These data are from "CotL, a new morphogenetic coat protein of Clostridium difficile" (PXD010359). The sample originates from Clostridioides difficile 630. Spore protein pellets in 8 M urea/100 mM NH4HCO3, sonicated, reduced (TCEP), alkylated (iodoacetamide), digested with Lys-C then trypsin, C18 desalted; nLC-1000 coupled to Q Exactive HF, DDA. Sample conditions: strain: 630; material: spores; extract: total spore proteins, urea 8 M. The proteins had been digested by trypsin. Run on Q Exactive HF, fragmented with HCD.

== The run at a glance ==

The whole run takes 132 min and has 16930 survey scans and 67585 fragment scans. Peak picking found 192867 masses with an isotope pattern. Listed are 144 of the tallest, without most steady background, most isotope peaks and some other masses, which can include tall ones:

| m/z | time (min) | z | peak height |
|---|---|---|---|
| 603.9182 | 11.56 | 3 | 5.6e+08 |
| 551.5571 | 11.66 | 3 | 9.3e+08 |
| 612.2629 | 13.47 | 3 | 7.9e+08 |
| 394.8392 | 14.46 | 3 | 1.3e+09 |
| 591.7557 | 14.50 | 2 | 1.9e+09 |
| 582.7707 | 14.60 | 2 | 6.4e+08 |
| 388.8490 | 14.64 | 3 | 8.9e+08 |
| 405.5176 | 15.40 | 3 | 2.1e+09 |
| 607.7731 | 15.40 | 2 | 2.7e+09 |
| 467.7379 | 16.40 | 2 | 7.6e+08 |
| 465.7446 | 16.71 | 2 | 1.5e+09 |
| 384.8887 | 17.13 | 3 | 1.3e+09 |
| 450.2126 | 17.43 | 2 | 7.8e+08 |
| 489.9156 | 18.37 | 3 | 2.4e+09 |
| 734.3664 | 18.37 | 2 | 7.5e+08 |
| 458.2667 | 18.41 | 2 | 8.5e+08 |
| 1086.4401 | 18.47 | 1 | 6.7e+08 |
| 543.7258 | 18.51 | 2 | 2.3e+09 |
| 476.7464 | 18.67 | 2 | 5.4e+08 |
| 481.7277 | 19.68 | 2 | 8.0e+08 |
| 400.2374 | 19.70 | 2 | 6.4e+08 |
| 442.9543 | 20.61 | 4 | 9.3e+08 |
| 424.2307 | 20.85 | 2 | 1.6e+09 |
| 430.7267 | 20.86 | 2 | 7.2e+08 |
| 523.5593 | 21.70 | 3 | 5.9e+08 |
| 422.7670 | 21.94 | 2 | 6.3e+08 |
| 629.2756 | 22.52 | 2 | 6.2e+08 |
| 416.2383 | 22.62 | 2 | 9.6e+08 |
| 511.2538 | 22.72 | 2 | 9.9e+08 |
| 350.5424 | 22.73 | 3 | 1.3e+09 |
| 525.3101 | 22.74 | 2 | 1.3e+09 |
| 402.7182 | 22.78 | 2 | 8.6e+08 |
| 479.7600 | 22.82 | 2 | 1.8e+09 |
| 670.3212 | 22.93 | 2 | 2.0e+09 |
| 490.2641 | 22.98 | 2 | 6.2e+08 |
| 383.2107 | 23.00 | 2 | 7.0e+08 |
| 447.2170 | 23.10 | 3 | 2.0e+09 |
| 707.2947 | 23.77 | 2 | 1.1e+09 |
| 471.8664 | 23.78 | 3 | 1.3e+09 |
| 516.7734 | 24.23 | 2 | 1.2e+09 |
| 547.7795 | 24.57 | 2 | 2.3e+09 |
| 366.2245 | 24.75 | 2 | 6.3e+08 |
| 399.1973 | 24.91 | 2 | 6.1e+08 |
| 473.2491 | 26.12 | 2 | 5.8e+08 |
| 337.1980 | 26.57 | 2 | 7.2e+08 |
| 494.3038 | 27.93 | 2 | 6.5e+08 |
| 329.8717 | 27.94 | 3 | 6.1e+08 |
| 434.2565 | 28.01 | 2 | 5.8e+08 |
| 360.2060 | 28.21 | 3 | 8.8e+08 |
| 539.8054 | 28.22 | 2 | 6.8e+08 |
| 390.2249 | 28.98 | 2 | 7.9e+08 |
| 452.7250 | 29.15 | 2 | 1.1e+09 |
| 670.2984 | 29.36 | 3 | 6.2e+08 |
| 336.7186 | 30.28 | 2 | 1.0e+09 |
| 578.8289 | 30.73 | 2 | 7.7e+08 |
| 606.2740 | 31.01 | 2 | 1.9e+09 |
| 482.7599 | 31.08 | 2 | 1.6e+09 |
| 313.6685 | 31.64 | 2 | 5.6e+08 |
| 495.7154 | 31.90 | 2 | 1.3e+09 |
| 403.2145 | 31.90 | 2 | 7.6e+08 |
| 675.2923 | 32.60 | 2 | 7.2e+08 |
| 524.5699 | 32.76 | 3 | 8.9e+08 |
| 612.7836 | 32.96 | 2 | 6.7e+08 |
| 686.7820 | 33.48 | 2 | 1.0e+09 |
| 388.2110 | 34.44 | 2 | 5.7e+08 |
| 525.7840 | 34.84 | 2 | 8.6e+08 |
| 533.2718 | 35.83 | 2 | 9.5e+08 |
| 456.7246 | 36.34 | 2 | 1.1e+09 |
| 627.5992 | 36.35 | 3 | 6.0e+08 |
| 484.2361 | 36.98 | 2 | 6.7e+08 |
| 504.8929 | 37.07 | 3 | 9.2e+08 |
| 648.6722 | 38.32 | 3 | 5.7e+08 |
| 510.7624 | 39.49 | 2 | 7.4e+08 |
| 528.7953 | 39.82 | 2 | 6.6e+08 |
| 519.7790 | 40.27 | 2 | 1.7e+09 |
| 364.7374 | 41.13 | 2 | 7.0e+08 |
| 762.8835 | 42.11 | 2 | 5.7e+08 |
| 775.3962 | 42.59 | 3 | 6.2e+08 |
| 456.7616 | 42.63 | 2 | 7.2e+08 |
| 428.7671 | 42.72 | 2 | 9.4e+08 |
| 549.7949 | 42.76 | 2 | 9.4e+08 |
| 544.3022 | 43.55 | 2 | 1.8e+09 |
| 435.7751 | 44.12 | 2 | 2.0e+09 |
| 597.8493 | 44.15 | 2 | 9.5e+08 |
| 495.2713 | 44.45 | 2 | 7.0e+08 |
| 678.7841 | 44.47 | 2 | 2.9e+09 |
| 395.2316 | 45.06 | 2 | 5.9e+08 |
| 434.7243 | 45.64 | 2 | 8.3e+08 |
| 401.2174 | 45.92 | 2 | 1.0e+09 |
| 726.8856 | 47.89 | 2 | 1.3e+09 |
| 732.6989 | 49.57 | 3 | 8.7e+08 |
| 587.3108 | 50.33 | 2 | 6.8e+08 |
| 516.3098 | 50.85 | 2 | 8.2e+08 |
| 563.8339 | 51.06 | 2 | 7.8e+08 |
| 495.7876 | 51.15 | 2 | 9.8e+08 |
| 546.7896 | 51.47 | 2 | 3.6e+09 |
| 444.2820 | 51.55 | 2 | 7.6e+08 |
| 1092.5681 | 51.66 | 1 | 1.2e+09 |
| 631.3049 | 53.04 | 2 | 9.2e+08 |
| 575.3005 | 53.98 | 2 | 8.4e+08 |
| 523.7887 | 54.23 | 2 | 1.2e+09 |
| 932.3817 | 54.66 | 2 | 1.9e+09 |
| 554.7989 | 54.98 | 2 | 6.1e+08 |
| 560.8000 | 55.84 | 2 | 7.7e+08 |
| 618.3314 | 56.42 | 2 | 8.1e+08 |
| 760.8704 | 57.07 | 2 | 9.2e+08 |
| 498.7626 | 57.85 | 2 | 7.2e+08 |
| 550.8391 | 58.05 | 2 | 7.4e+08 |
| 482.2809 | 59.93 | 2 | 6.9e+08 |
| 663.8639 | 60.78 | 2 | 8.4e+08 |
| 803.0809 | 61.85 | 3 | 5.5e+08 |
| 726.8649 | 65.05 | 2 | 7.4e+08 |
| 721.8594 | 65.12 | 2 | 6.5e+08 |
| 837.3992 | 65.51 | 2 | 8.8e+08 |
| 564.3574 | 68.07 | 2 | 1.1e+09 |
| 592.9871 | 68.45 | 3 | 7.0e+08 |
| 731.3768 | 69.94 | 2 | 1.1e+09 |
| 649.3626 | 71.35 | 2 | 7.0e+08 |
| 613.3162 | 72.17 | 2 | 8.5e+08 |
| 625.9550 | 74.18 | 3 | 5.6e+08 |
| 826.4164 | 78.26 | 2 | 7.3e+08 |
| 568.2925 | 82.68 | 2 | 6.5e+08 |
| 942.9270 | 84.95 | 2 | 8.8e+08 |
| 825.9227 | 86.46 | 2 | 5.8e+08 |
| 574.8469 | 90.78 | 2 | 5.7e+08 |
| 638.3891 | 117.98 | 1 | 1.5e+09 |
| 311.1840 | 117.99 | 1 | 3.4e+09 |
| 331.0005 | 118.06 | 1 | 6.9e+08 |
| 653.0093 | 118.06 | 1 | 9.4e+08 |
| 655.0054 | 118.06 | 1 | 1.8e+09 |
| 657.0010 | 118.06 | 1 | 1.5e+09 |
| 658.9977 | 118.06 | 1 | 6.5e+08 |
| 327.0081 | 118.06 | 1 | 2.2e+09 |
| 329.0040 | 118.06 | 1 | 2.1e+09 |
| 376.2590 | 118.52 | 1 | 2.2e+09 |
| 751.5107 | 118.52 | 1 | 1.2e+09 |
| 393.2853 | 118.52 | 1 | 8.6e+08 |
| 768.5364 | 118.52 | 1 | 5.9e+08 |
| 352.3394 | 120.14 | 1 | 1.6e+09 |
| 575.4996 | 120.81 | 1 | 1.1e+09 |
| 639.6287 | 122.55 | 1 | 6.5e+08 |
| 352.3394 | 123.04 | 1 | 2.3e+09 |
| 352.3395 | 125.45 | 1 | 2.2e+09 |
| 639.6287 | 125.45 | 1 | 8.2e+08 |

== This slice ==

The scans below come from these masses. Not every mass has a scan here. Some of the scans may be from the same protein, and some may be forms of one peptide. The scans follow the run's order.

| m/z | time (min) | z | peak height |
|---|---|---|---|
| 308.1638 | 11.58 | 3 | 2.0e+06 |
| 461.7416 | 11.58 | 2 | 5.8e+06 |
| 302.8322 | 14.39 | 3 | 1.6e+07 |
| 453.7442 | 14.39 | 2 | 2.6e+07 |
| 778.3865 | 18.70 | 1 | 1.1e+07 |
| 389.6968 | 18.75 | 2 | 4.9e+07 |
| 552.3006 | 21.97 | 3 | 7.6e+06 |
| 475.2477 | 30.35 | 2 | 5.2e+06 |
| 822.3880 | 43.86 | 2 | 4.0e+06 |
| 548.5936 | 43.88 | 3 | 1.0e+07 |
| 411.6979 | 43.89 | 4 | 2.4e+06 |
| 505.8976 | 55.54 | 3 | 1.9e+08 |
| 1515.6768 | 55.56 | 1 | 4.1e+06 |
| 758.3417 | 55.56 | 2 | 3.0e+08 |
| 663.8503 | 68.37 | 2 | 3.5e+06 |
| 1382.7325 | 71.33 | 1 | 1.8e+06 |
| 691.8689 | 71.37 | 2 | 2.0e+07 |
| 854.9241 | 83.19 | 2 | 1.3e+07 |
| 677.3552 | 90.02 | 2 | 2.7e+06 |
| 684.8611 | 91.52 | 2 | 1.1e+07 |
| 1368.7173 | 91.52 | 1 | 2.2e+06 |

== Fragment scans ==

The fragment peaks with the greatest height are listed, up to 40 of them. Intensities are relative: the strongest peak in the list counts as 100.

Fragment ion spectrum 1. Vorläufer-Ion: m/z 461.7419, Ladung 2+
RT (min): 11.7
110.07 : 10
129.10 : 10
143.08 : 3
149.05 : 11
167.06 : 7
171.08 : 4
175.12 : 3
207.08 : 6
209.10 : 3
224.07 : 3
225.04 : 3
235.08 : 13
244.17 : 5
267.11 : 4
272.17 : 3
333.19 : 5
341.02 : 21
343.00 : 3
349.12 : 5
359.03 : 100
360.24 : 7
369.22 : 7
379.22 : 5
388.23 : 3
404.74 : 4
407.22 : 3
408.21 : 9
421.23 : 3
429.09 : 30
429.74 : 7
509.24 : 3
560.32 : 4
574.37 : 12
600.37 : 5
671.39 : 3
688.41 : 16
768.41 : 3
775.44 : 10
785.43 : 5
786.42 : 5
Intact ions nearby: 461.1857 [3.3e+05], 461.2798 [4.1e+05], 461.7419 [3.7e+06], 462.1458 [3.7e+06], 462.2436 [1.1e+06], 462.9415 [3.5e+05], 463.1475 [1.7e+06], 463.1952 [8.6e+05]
Peptide: M[+15.9949]SNLTGRK, very high
From: Pyruvate:ferredoxin oxidoreductase (pfo, Q183B6)
Labelled peaks:
360.24 y3+
574.37 y5+
688.41 y6+
775.44 y7+
388.23 y7++
235.08 b2+
349.12 b3+
129.10 y1-H2O+
671.39 y6-NH3+
379.22 y7-H2O++
171.08 b2-CH4SO+
207.08 a2+
429.74 precursor-CH4SO++

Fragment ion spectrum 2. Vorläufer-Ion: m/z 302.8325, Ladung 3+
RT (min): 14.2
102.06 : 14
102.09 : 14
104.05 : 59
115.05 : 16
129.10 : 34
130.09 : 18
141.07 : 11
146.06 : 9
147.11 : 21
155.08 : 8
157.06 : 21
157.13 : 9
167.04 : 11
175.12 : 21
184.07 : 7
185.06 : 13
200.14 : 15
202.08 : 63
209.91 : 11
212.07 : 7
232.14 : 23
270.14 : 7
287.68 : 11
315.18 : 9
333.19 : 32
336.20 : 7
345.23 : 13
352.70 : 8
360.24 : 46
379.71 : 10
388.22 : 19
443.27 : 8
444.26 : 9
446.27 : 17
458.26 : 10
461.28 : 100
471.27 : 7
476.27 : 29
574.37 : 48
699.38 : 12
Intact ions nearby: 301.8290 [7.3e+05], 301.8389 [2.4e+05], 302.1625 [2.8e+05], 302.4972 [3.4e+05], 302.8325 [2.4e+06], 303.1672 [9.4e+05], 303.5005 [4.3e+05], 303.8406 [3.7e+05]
Against scan 1, the neutral mass is about 15.99 Da lighter. Recurring here: that scan's y3+, y5+ and y7++.
Peptide: MSNLTGRK, very high
From: Pyruvate:ferredoxin oxidoreductase (pfo, Q183B6)
Labelled peaks:
147.11 y1+
360.24 y3+
461.28 y4+
574.37 y5+
287.68 y5++
388.22 y7++
129.10 y1-H2O+
130.09 y1-NH3+
443.27 y4-H2O+
444.26 y4-NH3+
336.20 y6-NH3++
379.71 y7-NH3++
184.07 int. SN-H2O
202.08 int. SN
315.18 int. TGR
104.05 immonium M

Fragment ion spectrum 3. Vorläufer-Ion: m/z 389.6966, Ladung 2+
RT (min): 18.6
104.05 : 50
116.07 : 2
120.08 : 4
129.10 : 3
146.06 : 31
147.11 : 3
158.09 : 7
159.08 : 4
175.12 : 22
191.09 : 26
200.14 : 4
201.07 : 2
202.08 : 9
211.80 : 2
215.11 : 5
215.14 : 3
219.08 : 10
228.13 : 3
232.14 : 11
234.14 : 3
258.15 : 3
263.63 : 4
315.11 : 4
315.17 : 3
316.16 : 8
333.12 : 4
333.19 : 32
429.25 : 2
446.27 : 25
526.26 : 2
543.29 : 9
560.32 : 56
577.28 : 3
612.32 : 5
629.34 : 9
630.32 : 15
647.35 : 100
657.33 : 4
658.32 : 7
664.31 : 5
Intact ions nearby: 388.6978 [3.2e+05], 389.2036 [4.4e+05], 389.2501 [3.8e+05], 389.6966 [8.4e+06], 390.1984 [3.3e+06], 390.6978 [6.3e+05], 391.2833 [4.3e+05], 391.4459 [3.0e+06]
Against scan 2, this peptide measures about 128.10 Da lighter. Shifted by that mass: that scan's y3+ to 232.14 (y2+ here), y4+ to 333.19 (y3+ here), y5+ to 446.27 (y4+ here).
Peptide: MSNLTGR, very high
From: Pyruvate:ferredoxin oxidoreductase (pfo, Q183B6)
Labelled peaks:
175.12 y1+
232.14 y2+
333.19 y3+
446.27 y4+
560.32 y5+
647.35 y6+
219.08 b2+
333.12 b3+
158.09 y1-NH3+
215.11 y2-NH3+
316.16 y3-NH3+
429.25 y4-NH3+
543.29 y5-NH3+
629.34 y6-H2O+
630.32 y6-NH3+
201.07 b2-H2O+
315.11 b3-H2O+
191.09 a2+
159.08 int. TG
200.14 int. NL-CO
202.08 int. SN
215.14 int. LT
228.13 int. NL
104.05 immonium M

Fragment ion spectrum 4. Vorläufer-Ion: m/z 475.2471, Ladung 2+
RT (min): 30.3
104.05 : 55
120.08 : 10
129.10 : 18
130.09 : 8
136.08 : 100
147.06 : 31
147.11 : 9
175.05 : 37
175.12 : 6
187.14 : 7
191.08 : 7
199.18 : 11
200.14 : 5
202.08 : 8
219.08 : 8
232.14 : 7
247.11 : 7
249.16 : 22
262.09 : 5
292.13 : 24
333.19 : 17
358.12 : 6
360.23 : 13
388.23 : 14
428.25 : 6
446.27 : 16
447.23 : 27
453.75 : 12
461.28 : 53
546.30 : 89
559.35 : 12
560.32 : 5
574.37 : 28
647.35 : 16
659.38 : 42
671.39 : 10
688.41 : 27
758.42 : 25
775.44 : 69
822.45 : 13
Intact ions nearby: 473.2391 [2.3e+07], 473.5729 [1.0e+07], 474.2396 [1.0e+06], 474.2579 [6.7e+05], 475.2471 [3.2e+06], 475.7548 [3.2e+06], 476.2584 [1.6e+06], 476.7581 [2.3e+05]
Compared with scan 2, the neutral mass is about 43.00 Da heavier. Recurring here: that scan's y1+, y3+, y4+, y5+ and y7++.
Peptide: [+43.0058]-MSNLTGRK, high
From: Pyruvate:ferredoxin oxidoreductase (pfo, Q183B6)
Labelled peaks:
147.11 y1+
360.23 y3+
461.28 y4+
574.37 y5+
688.41 y6+
775.44 y7+
388.23 y7++
175.05 b1+
262.09 b2+
129.10 y1-H2O+
130.09 y1-NH3+
758.42 y7-NH3+
358.12 b3-H2O+
147.06 a1+
202.08 int. SN
104.05 immonium M

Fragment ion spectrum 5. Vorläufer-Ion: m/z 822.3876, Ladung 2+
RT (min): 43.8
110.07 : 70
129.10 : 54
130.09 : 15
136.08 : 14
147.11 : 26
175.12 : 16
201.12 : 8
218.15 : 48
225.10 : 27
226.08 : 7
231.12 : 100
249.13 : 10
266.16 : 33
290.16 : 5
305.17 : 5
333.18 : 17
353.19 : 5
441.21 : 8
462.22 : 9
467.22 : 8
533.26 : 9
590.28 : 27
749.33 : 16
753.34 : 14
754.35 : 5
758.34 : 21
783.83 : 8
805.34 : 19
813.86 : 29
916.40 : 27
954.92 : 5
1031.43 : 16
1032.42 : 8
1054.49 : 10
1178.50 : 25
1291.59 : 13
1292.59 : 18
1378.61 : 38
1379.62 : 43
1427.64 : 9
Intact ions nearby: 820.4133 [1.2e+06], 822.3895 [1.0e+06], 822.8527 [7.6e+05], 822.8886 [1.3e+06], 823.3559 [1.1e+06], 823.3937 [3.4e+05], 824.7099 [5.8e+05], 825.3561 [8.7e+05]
Peptide: KHSLFDYYGAEDAK, very high
From: Pyruvate:ferredoxin oxidoreductase (pfo, Q183B6)
Labelled peaks:
147.11 y1+
218.15 y2+
333.18 y3+
462.22 y4+
533.26 y5+
590.28 y6+
753.34 y7+
916.40 y8+
1031.43 y9+
1178.50 y10+
1291.59 y11+
1378.61 y12+
758.34 y13++
266.16 b2+
353.19 b3+
1054.49 b8+
749.33 b13++
129.10 y1-H2O+
130.09 y1-NH3+
201.12 y2-NH3+
249.13 b2-NH3+
225.10 int. HS
110.07 immonium H
136.08 immonium Y
1292.59 y11+ isotope
1379.62 y12+ isotope

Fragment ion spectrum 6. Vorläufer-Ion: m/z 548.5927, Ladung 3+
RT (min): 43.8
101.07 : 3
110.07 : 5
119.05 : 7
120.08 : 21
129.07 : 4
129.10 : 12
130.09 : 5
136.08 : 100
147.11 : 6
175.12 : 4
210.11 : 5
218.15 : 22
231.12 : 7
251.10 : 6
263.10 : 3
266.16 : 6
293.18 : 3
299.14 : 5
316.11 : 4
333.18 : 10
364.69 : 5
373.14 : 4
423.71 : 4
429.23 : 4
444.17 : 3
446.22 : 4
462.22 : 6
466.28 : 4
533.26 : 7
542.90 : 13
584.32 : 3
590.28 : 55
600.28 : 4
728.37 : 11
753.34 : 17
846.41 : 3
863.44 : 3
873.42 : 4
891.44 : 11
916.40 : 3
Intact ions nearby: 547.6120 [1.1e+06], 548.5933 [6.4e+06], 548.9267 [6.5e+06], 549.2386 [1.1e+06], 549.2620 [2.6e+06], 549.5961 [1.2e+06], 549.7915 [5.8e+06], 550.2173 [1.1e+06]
The same neutral mass as scan 5, at another charge and at about the same time. Shared peaks include that scan's y1+, y2+, y3+, y4+, y5+, y6+, y7+ and y8+.
Peptide: KHSLFDYYGAEDAK, very high
From: Pyruvate:ferredoxin oxidoreductase (pfo, Q183B6)
Labelled peaks:
147.11 y1+
218.15 y2+
333.18 y3+
462.22 y4+
533.26 y5+
590.28 y6+
753.34 y7+
916.40 y8+
266.16 b2+
466.28 b4+
728.37 b6+
364.69 b6++
891.44 b7+
446.22 b7++
129.10 y1-H2O+
130.09 y1-NH3+
873.42 b7-H2O+
863.44 a7+
101.07 int. GA-CO
129.07 int. GA
263.10 int. FD
316.11 int. AED
373.14 int. GAED
110.07 immonium H
120.08 immonium F
136.08 immonium Y

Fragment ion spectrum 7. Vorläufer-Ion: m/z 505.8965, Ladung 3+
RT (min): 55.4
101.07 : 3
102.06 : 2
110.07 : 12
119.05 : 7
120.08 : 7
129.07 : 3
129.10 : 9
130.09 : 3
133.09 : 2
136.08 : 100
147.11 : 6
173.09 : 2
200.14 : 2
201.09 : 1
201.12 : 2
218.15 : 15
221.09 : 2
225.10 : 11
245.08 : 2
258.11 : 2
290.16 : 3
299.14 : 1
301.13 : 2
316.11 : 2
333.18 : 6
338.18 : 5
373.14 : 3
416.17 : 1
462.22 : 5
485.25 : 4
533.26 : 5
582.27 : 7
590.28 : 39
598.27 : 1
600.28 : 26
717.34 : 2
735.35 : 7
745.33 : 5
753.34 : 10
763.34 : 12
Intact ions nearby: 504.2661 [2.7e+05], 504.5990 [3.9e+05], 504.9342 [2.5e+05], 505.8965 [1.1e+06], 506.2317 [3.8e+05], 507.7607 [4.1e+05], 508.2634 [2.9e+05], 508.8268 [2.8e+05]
Relative to scan 6, this peptide measures about 128.09 Da lighter. Recurring here: that scan's y1+, y2+, y3+, y4+, y5+, y6+ and y7+. Moved by the same mass: scan 6's b4+ to 338.18 (b3+ here), b6+ to 600.28 (b5+ here), b7+ to 763.34 (b6+ here).
Peptide: HSLFDYYGAEDAK, very high
From: Pyruvate:ferredoxin oxidoreductase (pfo, Q183B6)
Labelled peaks:
147.11 y1+
218.15 y2+
333.18 y3+
462.22 y4+
533.26 y5+
590.28 y6+
753.34 y7+
225.10 b2+
338.18 b3+
485.25 b4+
600.28 b5+
763.34 b6+
129.10 y1-H2O+
130.09 y1-NH3+
200.14 y2-H2O+
201.12 y2-NH3+
582.27 b5-H2O+
745.33 b6-H2O+
735.35 a6+
101.07 int. GA-CO
129.07 int. GA
173.09 int. AE-CO
201.09 int. AE
221.09 int. YG
245.08 int. ED
258.11 int. GAE
316.11 int. AED
373.14 int. GAED
102.06 immonium E
110.07 immonium H
120.08 immonium F
136.08 immonium Y

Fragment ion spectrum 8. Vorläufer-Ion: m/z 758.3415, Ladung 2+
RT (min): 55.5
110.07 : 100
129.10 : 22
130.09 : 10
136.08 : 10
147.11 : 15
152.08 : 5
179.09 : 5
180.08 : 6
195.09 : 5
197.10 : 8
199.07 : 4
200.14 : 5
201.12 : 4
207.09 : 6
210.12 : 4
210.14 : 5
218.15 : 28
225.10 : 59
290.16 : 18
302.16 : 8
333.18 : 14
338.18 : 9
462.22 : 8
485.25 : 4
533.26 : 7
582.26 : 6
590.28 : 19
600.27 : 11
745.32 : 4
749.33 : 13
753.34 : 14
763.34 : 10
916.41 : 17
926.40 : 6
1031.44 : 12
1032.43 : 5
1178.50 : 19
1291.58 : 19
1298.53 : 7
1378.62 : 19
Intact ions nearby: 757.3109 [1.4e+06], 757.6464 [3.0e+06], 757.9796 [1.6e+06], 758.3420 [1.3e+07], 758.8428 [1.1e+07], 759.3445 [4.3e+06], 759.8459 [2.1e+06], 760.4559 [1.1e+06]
The same neutral mass as scan 7, in a different charge state and at about the same time. Shared peaks include scan 7's b6+, y1+, y2+, y3+, y4+, y5+, y6+ and y7+.
Peptide: HSLFDYYGAEDAK, very high
From: Pyruvate:ferredoxin oxidoreductase (pfo, Q183B6)
Labelled peaks:
147.11 y1+
218.15 y2+
333.18 y3+
462.22 y4+
533.26 y5+
590.28 y6+
753.34 y7+
916.41 y8+
1031.44 y9+
1178.50 y10+
1291.58 y11+
1378.62 y12+
225.10 b2+
338.18 b3+
485.25 b4+
600.27 b5+
763.34 b6+
926.40 b7+
1298.53 b11+
129.10 y1-H2O+
130.09 y1-NH3+
200.14 y2-H2O+
201.12 y2-NH3+
207.09 b2-H2O+
582.26 b5-H2O+
197.10 a2+
749.33 precursor-H2O++
110.07 immonium H
136.08 immonium Y

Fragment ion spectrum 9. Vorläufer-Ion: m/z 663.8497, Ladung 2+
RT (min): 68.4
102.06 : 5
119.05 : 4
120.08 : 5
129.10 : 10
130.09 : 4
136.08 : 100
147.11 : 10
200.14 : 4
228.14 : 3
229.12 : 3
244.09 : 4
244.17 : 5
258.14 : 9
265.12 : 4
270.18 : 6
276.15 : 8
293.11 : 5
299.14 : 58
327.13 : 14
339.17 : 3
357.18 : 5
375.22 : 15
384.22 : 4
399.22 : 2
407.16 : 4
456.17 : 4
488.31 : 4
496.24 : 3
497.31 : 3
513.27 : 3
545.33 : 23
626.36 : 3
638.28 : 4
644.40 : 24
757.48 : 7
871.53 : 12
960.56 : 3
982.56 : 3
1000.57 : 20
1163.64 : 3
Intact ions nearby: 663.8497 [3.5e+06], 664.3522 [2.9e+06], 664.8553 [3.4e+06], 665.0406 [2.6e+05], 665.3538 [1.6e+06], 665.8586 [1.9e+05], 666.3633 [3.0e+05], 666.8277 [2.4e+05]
Peptide: YYQ[+0.9840]NIVGIVEK, very high
From: Pyruvate:ferredoxin oxidoreductase (pfo, Q183B6)
Labelled peaks:
147.11 y1+
276.15 y2+
375.22 y3+
488.31 y4+
545.33 y5+
644.40 y6+
757.48 y7+
871.53 y8+
1000.57 y9+
1163.64 y10+
327.13 b2+
456.17 b3+
129.10 y1-H2O+
130.09 y1-NH3+
258.14 y2-H2O+
982.56 y9-H2O+
299.14 a2+
200.14 int. NI-CO
228.14 int. NI
229.12 int. VE
244.09 int. Q[+0.9840]N
265.12 int. YQ[+0.9840]-CO
270.18 int. IVG
293.11 int. YQ[+0.9840]
357.18 int. Q[+0.9840]NI
384.22 int. NIVG
399.22 int. GIVE
407.16 int. YQ[+0.9840]N
102.06 immonium E
136.08 immonium Y

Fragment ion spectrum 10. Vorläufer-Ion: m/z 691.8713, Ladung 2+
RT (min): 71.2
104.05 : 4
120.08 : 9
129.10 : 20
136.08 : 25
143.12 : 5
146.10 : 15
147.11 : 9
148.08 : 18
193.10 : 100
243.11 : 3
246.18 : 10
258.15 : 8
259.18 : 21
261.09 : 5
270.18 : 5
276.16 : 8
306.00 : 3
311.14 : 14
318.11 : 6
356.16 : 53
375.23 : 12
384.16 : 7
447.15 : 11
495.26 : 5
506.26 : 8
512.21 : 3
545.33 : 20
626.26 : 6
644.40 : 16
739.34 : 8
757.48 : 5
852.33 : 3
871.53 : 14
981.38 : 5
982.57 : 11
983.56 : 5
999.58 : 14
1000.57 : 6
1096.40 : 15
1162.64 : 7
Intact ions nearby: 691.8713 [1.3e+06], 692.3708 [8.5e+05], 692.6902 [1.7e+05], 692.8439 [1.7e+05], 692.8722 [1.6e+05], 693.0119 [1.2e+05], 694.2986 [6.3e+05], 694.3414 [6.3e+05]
Against scan 9, the neutral mass is about 56.04 Da heavier. Shared peaks include that scan's y1+, y2+, y3+, y5+, y6+, y7+ and y8+. Moved by the same mass: scan 9's b3+ to 512.21.
Peptide: [+57.0215]-YYQNIVGIVEK, high
From: Pyruvate:ferredoxin oxidoreductase (pfo, Q183B6)
Labelled peaks:
147.11 y1+
276.16 y2+
375.23 y3+
545.33 y5+
644.40 y6+
757.48 y7+
871.53 y8+
999.58 y9+
1162.64 y10+
384.16 b2+
512.21 b3+
626.26 b4+
739.34 b5+
129.10 y1-H2O+
258.15 y2-H2O+
193.10 a1+
356.16 a2+
243.11 int. QN
270.18 int. IVG
136.08 immonium Y

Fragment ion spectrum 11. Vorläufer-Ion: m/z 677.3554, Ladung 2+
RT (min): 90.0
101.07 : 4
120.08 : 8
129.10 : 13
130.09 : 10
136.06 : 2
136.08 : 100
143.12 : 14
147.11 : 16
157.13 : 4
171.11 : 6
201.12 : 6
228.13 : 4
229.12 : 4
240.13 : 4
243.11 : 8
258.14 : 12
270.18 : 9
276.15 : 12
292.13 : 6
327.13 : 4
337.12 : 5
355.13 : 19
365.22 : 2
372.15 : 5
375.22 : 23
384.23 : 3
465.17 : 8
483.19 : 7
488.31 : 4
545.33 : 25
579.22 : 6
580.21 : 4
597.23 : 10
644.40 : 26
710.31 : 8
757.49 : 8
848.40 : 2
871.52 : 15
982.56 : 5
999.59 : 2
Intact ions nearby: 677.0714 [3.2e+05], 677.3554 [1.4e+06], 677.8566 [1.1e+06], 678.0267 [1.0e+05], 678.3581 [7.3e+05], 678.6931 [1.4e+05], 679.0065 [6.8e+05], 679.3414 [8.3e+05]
Compared with scan 10, the neutral mass is about 29.03 Da lighter. The peaks in common include that scan's y1+, y2+, y3+, y5+, y6+, y7+, y8+ and y9+. Shifted by that mass: that scan's b2+ to 355.13, b3+ to 483.19, b4+ to 597.23, b5+ to 710.31.
Peptide: [+27.9949]-YYQNIVGIVEK, moderate
From: Pyruvate:ferredoxin oxidoreductase (pfo, Q183B6), if the peptide is right
Labelled peaks:
147.11 y1+
276.15 y2+
375.22 y3+
488.31 y4+
545.33 y5+
644.40 y6+
757.49 y7+
871.52 y8+
999.59 y9+
355.13 b2+
483.19 b3+
597.23 b4+
710.31 b5+
129.10 y1-H2O+
130.09 y1-NH3+
258.14 y2-H2O+
982.56 y9-NH3+
337.12 b2-H2O+
465.17 b3-H2O+
579.22 b4-H2O+
580.21 b4-NH3+
848.40 b7-H2O+
327.13 a2+
143.12 int. GI-CO
171.11 int. GI
201.12 int. VE-CO
228.13 int. NI
229.12 int. VE
243.11 int. QN
270.18 int. IVG
292.13 int. YQ
384.23 int. NIVG
101.07 immonium Q
136.08 immonium Y

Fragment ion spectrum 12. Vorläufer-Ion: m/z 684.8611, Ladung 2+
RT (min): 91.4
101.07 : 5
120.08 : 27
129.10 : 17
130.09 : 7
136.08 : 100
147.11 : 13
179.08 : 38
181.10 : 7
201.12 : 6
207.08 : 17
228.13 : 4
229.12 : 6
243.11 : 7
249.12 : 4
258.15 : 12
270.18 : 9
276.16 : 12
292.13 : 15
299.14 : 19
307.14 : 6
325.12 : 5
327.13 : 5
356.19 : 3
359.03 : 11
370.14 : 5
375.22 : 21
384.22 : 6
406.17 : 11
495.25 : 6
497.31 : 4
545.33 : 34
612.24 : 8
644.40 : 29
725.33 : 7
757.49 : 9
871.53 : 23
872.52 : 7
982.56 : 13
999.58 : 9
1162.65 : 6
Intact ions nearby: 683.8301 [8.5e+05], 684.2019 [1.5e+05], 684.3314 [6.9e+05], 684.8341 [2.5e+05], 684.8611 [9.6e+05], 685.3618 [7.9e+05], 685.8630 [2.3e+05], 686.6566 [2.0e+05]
Against scan 10, the neutral mass is about 14.02 Da lighter. Recurring here: scan 10's y1+, y2+, y3+, y5+, y6+, y8+, y9+ and y10+. Shifted by that mass: scan 10's b2+ to 370.14, b4+ to 612.24, b5+ to 725.33.
Peptide: [+43.0058]-YYQNIVGIVEK, high
From: Pyruvate:ferredoxin oxidoreductase (pfo, Q183B6)
Labelled peaks:
147.11 y1+
276.16 y2+
375.22 y3+
545.33 y5+
644.40 y6+
871.53 y8+
999.58 y9+
1162.65 y10+
207.08 b1+
370.14 b2+
612.24 b4+
725.33 b5+
129.10 y1-H2O+
130.09 y1-NH3+
258.15 y2-H2O+
982.56 y9-NH3+
179.08 a1+
201.12 int. VE-CO
228.13 int. NI
229.12 int. VE
243.11 int. QN
270.18 int. IVG
292.13 int. YQ
356.19 int. QNI
384.22 int. NIVG
406.17 int. YQN
101.07 immonium Q
136.08 immonium Y

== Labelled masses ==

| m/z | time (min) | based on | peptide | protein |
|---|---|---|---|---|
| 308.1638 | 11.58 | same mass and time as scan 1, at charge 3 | M[+15.9949]SNLTGRK | pfo |
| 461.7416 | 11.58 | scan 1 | M[+15.9949]SNLTGRK | pfo |
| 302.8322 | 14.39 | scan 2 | MSNLTGRK | pfo |
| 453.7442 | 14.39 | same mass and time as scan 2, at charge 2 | MSNLTGRK | pfo |
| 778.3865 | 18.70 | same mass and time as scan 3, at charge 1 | MSNLTGR | pfo |
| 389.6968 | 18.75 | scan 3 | MSNLTGR | pfo |
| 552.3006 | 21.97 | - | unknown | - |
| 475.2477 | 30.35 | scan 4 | [+43.0058]-MSNLTGRK | pfo |
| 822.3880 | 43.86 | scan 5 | KHSLFDYYGAEDAK | pfo |
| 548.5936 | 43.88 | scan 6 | KHSLFDYYGAEDAK | pfo |
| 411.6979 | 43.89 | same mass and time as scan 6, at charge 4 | KHSLFDYYGAEDAK | pfo |
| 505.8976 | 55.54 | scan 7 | HSLFDYYGAEDAK | pfo |
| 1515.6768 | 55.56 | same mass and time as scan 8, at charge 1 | HSLFDYYGAEDAK | pfo |
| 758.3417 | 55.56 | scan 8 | HSLFDYYGAEDAK | pfo |
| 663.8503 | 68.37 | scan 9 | YYQ[+0.9840]NIVGIVEK | pfo |
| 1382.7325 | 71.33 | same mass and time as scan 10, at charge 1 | [+57.0215]-YYQNIVGIVEK | pfo |
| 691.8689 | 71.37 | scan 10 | [+57.0215]-YYQNIVGIVEK | pfo |
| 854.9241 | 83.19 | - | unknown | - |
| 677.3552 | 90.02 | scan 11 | [+27.9949]-YYQNIVGIVEK (uncertain) | pfo, if the peptide is right |
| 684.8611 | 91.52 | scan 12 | [+43.0058]-YYQNIVGIVEK | pfo |
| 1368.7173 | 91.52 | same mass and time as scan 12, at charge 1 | [+43.0058]-YYQNIVGIVEK | pfo |

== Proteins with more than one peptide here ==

- Scans 1, 2, 3, 4, 5, 6, 7, 8, 9, 10 and 12: 5 peptides of Pyruvate:ferredoxin oxidoreductase (pfo, Q183B6). These scans cover residues 235-245 and 250-270 of its 1179 residues. Scan 11 may belong here too.